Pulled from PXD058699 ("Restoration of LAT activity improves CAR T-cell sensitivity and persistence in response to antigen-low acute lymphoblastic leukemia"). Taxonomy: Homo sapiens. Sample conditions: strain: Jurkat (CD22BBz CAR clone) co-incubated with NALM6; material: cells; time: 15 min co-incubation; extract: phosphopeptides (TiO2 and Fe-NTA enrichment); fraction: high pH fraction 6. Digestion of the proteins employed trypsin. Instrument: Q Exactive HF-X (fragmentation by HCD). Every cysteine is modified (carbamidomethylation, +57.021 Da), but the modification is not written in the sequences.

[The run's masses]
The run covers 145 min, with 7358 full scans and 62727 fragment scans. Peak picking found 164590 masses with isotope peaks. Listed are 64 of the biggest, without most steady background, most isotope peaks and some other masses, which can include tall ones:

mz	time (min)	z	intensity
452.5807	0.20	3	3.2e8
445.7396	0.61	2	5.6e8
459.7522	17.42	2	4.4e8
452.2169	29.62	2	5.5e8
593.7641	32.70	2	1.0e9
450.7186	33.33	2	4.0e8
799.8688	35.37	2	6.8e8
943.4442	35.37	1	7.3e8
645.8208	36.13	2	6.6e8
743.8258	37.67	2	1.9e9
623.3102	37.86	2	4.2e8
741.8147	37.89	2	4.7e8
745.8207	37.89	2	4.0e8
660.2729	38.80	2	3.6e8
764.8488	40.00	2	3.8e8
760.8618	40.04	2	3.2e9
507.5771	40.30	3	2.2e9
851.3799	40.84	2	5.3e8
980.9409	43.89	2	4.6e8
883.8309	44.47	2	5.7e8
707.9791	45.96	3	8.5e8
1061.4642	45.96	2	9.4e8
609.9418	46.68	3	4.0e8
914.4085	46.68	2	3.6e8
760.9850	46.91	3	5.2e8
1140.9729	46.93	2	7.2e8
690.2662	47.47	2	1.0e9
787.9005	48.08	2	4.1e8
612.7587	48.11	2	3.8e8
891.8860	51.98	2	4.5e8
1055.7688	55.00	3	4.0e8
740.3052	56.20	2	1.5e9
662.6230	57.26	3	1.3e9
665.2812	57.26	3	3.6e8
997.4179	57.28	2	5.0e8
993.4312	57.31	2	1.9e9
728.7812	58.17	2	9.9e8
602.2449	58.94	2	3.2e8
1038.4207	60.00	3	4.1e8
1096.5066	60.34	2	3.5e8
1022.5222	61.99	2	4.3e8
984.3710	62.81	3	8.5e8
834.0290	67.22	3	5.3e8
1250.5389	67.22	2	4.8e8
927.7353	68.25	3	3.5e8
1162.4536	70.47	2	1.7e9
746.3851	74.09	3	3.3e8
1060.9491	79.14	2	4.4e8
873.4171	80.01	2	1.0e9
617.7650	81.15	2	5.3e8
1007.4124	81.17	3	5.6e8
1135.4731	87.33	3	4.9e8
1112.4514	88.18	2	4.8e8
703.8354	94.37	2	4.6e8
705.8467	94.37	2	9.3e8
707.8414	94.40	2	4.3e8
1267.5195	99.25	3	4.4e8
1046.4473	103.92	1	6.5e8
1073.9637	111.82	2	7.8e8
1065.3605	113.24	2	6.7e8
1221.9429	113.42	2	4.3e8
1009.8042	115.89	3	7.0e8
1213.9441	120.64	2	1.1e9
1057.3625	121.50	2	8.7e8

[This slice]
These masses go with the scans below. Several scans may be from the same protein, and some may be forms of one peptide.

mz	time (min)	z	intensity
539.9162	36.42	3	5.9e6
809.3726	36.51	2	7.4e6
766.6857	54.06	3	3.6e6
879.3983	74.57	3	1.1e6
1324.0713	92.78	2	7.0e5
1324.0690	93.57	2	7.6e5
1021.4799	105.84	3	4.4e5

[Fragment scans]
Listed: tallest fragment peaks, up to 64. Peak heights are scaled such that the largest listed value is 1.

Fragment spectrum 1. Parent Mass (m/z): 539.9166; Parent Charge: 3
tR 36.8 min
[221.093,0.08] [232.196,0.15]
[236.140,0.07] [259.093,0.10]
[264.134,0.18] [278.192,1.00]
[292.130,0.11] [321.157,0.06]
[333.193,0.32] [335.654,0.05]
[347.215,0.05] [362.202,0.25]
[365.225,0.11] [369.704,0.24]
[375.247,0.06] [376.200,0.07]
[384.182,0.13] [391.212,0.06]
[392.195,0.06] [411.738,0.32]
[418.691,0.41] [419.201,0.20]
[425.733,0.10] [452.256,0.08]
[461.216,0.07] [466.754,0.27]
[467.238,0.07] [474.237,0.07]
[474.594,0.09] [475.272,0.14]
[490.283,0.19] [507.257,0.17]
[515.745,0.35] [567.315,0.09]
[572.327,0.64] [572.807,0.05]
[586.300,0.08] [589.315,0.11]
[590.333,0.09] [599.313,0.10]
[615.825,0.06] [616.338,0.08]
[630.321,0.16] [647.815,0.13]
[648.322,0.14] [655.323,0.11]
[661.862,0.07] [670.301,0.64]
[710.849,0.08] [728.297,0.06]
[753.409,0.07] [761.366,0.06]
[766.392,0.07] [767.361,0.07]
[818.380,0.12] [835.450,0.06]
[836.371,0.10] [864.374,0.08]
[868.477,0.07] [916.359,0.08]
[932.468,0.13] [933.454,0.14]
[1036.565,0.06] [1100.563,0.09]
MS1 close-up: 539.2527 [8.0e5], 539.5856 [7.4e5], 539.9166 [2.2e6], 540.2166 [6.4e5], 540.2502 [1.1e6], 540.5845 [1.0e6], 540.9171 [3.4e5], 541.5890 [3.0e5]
Shortlist:
1) VK[Label:2H(4)]EEPPS[Phospho]PPQS[Phospho]PR[Label:13C(6)], 0.99
From: Heat shock factor protein 1 (HSF1, Q00613)
Fragment annotation:
  232.20 b2
  259.09 int EE
  278.19 y2
  335.65 y5 2+
  347.22 y3-H3PO4
  384.18 y6 2+
  391.21 int K[Label:2H(4)]EE
  418.69 y7-H3PO4 2+
  425.73 b8-H3PO4 2+
  475.27 y4-H3PO4
  490.28 b4
  507.26 precursor-H3PO4 3+
  515.75 y9-H3PO4 2+
  572.33 y5-H3PO4
  670.30 y5
  710.85 y12-H3PO4 2+
  753.41 b7-H3PO4
  767.36 y6
  836.37 y7-H3PO4

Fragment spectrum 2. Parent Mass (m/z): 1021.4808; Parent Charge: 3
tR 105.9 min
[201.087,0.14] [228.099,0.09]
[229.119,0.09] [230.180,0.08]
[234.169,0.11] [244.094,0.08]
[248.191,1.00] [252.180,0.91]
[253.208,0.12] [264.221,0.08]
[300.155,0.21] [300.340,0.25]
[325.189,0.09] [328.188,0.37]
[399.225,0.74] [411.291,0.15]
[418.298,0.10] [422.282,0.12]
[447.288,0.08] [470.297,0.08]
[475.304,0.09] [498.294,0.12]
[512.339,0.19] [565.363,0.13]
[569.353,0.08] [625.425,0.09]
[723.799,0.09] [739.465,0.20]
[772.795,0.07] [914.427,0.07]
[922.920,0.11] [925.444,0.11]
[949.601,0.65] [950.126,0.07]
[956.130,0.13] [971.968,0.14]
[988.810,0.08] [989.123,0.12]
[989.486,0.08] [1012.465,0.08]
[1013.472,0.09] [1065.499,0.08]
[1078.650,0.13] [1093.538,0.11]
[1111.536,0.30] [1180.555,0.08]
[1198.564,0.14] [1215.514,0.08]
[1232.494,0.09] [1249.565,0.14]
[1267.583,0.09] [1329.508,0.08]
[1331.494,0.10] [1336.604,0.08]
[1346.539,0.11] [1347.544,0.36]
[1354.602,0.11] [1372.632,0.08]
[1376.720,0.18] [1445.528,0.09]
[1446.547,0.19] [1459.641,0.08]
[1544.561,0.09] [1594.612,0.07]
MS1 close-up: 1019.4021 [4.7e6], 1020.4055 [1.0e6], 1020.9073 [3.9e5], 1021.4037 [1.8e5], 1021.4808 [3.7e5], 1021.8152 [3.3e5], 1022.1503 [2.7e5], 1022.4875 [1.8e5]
Shortlist:
1) ASSISLDHNSVSSSSENS[Phospho]DEPLNLTFIK[Label:2H(4)], 0.95
From: Zinc finger E-box-binding homeobox 2 (ZEB2, O60315)
Fragment annotation:
  228.10 b3-H2O
  264.22 y2
  325.19 int PLN
  411.29 y3
  475.30 y8 2+
  512.34 y4
  625.43 y5
  739.47 y6
  925.44 b9
  949.60 y8
  988.81 precursor-H3PO4 3+
  1012.47 b10
  1013.47 b10 M+1
  1078.65 y9
  1093.54 b11-H2O
  1111.54 b11
  1180.56 b12-H2O
  1198.56 b12
  1267.58 b13-H2O
  1354.60 b14-H2O
  1372.63 b14
  1376.72 y12-H3PO4
  1459.64 b15

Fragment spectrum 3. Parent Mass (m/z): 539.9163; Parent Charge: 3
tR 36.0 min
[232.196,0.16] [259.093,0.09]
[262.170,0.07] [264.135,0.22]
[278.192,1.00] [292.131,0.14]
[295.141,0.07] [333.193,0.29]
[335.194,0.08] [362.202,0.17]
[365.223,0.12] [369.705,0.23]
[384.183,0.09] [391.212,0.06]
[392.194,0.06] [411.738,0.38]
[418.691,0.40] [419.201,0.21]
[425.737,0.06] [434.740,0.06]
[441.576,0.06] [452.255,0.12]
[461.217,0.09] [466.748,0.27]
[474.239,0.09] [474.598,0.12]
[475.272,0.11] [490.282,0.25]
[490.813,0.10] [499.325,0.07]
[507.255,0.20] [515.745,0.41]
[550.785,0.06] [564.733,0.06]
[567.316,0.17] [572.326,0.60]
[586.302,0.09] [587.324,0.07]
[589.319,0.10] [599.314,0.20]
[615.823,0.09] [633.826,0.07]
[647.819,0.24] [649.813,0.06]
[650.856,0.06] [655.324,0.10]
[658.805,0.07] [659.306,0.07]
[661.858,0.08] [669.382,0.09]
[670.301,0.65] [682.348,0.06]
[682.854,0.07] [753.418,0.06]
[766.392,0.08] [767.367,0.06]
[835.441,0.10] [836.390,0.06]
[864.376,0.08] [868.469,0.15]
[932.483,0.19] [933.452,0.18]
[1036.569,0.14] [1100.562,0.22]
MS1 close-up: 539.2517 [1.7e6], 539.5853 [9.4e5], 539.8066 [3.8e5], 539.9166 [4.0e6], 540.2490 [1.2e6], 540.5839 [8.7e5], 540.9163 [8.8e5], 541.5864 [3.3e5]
The same precursor as scan 1. Recurring here: that scan's b2, b4, y2, y5, y6 and y6 2+.
Shortlist:
1) VK[Label:2H(4)]EEPPS[Phospho]PPQS[Phospho]PR[Label:13C(6)], 0.99
From: Heat shock factor protein 1 (HSF1, Q00613)
Fragment annotation:
  232.20 b2
  259.09 int EE
  262.17 int K[Label:2H(4)]E
  278.19 y2
  335.19 y6-H3PO4 2+
  384.18 y6 2+
  391.21 int K[Label:2H(4)]EE
  418.69 y7-H3PO4 2+
  425.74 b8-H3PO4 2+
  475.27 y4-H3PO4
  490.28 b4
  507.26 precursor-H3PO4 3+
  515.75 y9-H3PO4 2+
  564.73 y9 2+
  572.33 y5-H3PO4
  669.38 y6-H3PO4
  670.30 y5
  753.42 b7-H3PO4
  767.37 y6
  836.39 y7-H3PO4

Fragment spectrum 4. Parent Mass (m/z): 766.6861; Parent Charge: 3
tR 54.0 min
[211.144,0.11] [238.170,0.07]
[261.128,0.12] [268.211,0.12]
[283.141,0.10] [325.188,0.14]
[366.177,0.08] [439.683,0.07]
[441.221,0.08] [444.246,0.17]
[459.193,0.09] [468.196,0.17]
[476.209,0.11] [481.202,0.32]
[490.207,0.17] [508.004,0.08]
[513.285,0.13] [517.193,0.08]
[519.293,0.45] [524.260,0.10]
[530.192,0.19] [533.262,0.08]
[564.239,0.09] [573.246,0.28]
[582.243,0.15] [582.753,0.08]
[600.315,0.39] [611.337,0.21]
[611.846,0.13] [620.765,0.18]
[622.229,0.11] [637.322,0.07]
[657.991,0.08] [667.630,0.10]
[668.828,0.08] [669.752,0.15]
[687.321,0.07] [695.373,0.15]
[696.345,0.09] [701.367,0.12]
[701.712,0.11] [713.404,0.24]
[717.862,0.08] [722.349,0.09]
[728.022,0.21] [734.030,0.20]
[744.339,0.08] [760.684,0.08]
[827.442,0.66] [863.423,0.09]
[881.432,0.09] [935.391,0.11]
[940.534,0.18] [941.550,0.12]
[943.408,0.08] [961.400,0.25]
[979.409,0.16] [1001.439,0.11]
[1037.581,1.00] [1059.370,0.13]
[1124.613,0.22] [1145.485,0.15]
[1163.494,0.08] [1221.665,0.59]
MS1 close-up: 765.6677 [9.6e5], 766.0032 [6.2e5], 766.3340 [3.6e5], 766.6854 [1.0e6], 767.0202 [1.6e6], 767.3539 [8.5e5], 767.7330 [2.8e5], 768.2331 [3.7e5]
Shortlist:
1) LDHS[Phospho]R[Label:13C(6)]S[Phospho]NTPSPLNLSSTSSK[Label:2H(4)], 0.90
From: Zinc finger E-box-binding homeobox 2 (ZEB2, O60315)
Fragment annotation:
  211.14 int PL
  238.17 y2
  325.19 int PLN
  366.18 b3
  439.68 b7-H3PO4 2+
  490.21 b8-H3PO4 2+
  513.29 y5
  519.29 y10 2+
  530.19 b8-H2O 2+
  600.32 y6
  611.34 y12 2+
  622.23 b10-H2O 2+
  687.32 b12-H3PO4 2+
  713.40 y7
  734.03 precursor-H3PO4 3+
  744.34 b13-H3PO4 2+
  760.68 precursor-H2O 3+
  827.44 y8
  940.53 y9
  979.41 b8-H3PO4
  1037.58 y10
  1059.37 b8-H2O
  1124.61 y11
  1163.49 b10-H3PO4
  1221.67 y12

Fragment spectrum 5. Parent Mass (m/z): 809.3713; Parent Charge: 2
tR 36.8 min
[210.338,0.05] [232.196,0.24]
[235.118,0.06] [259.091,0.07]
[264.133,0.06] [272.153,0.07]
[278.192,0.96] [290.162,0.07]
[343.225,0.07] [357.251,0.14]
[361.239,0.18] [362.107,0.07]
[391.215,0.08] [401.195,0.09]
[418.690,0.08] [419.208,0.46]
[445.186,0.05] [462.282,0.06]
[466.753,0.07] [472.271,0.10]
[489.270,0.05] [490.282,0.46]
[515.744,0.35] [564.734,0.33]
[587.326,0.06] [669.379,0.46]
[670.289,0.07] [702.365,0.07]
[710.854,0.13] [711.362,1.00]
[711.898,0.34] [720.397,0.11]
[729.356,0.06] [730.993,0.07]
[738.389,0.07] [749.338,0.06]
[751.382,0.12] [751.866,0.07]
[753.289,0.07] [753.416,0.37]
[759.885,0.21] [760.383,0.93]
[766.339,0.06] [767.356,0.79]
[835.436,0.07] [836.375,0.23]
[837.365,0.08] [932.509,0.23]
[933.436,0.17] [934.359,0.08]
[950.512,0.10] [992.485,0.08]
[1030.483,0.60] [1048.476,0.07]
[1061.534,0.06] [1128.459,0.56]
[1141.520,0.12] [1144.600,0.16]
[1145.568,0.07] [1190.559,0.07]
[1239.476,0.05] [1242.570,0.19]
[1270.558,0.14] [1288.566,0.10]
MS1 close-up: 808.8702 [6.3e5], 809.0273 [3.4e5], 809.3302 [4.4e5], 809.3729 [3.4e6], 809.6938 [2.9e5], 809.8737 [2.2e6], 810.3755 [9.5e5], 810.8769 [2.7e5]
Same neutral mass as scan 1, at another charge and at about the same time. Recurring here: scan 1's b2, b4, y2 and y6.
Shortlist:
1) VK[Label:2H(4)]EEPPS[Phospho]PPQS[Phospho]PR[Label:13C(6)], 0.99
From: Heat shock factor protein 1 (HSF1, Q00613)
Fragment annotation:
  232.20 b2
  259.09 int EE
  278.19 y2
  343.23 b3-H2O
  361.24 b3
  391.22 int K[Label:2H(4)]EE
  418.69 y7-H3PO4 2+
  445.19 y3
  472.27 b4-H2O
  490.28 b4
  515.74 y9-H3PO4 2+
  564.73 y9 2+
  669.38 y6-H3PO4
  710.85 y12-H3PO4 2+
  749.34 y6-H2O
  753.42 b7-H3PO4
  760.38 precursor-H3PO4 2+
  767.36 y6
  836.38 y7-H3PO4
  933.44 y8-H3PO4
  934.36 y7
  1030.48 y9-H3PO4
  1128.46 y9
  1242.57 b11-H3PO4
  1288.57 y11-H3PO4

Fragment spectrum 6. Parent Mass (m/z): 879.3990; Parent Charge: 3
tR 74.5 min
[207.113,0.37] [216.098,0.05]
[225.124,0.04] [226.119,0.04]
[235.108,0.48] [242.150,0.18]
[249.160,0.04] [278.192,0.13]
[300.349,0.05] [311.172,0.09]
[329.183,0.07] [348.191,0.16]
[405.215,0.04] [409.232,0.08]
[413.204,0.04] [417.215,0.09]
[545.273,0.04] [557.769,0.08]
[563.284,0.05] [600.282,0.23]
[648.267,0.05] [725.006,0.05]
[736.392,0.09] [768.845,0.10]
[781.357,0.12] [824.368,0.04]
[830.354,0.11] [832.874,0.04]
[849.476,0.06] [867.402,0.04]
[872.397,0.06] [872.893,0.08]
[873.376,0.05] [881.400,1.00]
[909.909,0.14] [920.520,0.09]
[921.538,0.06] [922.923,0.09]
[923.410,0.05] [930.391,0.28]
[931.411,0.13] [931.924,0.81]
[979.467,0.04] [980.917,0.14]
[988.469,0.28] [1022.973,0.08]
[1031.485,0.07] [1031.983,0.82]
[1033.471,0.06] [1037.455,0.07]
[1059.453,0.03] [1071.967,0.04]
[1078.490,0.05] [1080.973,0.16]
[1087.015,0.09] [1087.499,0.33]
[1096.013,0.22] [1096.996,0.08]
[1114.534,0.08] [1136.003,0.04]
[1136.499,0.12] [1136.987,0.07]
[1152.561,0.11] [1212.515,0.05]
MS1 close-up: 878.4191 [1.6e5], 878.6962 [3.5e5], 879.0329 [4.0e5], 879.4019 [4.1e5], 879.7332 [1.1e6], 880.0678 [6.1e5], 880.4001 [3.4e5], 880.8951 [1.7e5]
Shortlist:
1) AYLQSITPQGYSDSEER[Label:13C(6)]ES[Phospho]MPR[Label:13C(6)], 0.75
2) AYLQSITPQGYSDS[Phospho]EER[Label:13C(6)]ESMPR[Label:13C(6)], 0.20
Same sequence; the site is what is uncertain.
From: Zinc finger E-box-binding homeobox 2 (ZEB2, O60315)
Fragment annotation under the best match:
  207.11 a2
  216.10 int QS
  226.12 int PQ
  235.11 b2
  242.15 int LQ
  278.19 y2
  311.17 int LQS-H2O
  329.18 int LQS
  348.19 b3
  405.22 int YLQ
  409.23 y3
  545.27 b5-H2O
  557.77 y9-H3PO4 2+
  563.28 b5
  648.27 int PQGYSD
  768.85 y13-H3PO4 2+
  832.87 y14-H3PO4 2+
  867.40 y6
  881.40 y15-H3PO4 2+
  930.39 y15 2+
  931.92 y16-H3PO4 2+
  980.92 y16 2+
  988.47 y17-H3PO4 2+
  1031.98 y18-H3PO4 2+
  1037.46 y17 2+
  1071.97 y18-H2O 2+
  1080.97 y18 2+
  1096.01 y19-H3PO4 2+
  1114.53 y9-H3PO4
  1136.00 y19-H2O 2+
  1136.50 y19-H2O 2+ M+1
  1152.56 y20-H3PO4 2+
  1212.52 y9

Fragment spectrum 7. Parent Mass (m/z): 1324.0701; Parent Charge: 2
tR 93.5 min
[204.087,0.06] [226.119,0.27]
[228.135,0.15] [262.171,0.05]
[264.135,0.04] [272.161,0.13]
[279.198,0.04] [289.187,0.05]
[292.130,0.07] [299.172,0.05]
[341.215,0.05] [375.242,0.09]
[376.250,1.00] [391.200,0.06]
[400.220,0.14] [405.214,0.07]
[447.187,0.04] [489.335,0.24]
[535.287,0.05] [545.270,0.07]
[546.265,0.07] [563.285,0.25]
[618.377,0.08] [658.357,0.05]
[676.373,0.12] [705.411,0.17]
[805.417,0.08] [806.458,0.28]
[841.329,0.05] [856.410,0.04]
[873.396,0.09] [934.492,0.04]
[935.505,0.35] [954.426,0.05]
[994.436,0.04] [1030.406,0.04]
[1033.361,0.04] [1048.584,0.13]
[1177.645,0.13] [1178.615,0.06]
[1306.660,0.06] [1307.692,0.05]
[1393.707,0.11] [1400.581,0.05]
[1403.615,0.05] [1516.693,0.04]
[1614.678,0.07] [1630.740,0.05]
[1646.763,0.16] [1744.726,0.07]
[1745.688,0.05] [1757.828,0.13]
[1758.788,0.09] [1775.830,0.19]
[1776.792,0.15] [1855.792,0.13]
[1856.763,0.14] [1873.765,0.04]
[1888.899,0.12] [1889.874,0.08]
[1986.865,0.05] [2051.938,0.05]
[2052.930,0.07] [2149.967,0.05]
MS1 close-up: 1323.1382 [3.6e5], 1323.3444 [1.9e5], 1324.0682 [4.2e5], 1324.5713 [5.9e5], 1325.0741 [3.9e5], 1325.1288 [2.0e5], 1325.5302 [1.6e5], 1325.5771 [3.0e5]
Shortlist:
1) TAVQYIES[Phospho]S[Phospho]DSEEIETSELPQK[Label:2H(4)], 0.95
From: Helicase-like transcription factor (HLTF, Q14527)
Fragment annotation:
  226.12 int PQ
  228.14 int VQ
  262.17 y2-NH3
  264.14 int QY-CO
  272.16 b3
  279.20 y2
  292.13 int QY
  299.17 int AVQ
  376.25 y3
  391.20 int VQY
  400.22 b4
  405.21 int QYI
  489.34 y4
  535.29 a5
  545.27 b5-H2O
  546.27 b5-NH3
  563.29 b5
  618.38 y5
  658.36 b6-H2O
  676.37 b6
  705.41 y6
  805.42 b7
  806.46 y7
  935.51 y8
  1048.58 y9
  1306.66 y11
  1393.71 y12
  1614.68 b14-H3PO4
  1986.87 y17-H3PO4
  2149.97 y18-H3PO4

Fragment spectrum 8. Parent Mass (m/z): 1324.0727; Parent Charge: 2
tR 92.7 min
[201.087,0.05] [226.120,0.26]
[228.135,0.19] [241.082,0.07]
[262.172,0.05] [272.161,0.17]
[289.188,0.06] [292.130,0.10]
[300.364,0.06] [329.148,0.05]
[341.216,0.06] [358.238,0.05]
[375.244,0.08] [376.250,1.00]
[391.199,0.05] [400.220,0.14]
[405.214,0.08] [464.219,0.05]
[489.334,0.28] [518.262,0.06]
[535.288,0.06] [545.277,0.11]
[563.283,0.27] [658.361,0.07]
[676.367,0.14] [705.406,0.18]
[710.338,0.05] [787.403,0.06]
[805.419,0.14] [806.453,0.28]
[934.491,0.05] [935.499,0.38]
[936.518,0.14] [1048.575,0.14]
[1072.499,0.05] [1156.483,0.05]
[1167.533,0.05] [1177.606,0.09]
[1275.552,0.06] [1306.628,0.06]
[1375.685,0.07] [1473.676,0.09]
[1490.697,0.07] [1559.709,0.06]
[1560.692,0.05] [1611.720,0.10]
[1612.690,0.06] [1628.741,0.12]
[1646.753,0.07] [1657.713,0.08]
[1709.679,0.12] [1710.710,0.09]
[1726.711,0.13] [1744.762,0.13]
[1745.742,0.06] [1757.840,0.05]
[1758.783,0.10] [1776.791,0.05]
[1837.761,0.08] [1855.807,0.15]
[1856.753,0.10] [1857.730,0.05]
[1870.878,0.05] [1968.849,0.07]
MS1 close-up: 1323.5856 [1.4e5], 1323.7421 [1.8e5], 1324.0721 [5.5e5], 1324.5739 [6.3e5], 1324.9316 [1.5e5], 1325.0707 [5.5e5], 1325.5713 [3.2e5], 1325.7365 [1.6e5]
The same precursor as scan 7. A modification may sit on another residue here, which would move the fragments between the two sites. Recurring here: that scan's b6, b7, y3, y4, y6, y7, y8 and y9.
Shortlist:
1) TAVQYIESS[Phospho]DS[Phospho]EEIETSELPQK[Label:2H(4)], 0.80
2) TAVQYIES[Phospho]SDS[Phospho]EEIETSELPQK[Label:2H(4)], 0.15
Same sequence; the site is what is uncertain.
From: Helicase-like transcription factor (HLTF, Q14527)
Fragment annotation under the best match:
  226.12 int PQ
  228.14 int VQ
  262.17 y2-NH3
  272.16 b3
  292.13 int QY
  358.24 y3-H2O
  376.25 y3
  391.20 int VQY
  400.22 b4
  405.21 int QYI
  489.33 y4
  535.29 a5
  545.28 b5-H2O
  563.28 b5
  658.36 b6-H2O
  676.37 b6
  705.41 y6
  787.40 b7-H2O
  805.42 b7
  806.45 y7
  935.50 y8
  1048.58 y9
  1375.69 y12-H3PO4
  1473.68 y12
  1657.71 y14-H3PO4
  1744.76 y15-H3PO4

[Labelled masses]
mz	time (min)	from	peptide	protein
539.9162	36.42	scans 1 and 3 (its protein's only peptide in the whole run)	VK[Label:2H(4)]EEPPS[Phospho]PPQS[Phospho]PR[Label:13C(6)]	HSF1 (rests on one peptide)
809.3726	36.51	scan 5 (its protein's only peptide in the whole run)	VK[Label:2H(4)]EEPPS[Phospho]PPQS[Phospho]PR[Label:13C(6)]	HSF1 (rests on one peptide)
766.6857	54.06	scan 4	LDHS[Phospho]R[Label:13C(6)]S[Phospho]NTPSPLNLSSTSSK[Label:2H(4)]	ZEB2
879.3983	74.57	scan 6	AYLQSITPQGYSDSEER[Label:13C(6)]ES[Phospho]MPR[Label:13C(6)] (site uncertain)	ZEB2
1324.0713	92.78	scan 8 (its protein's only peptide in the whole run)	TAVQYIESS[Phospho]DS[Phospho]EEIETSELPQK[Label:2H(4)] (site uncertain)	HLTF (rests on one peptide)
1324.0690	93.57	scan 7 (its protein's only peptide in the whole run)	TAVQYIES[Phospho]S[Phospho]DSEEIETSELPQK[Label:2H(4)]	HLTF (rests on one peptide)
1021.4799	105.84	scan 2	ASSISLDHNSVSSSSENS[Phospho]DEPLNLTFIK[Label:2H(4)]	ZEB2

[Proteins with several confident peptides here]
- Scans 2, 4 and 6: 3 peptides of Zinc finger E-box-binding homeobox 2 (ZEB2, O60315). These scans cover residues 775-794, 839-866 and 1111-1132 of its 1214 residues.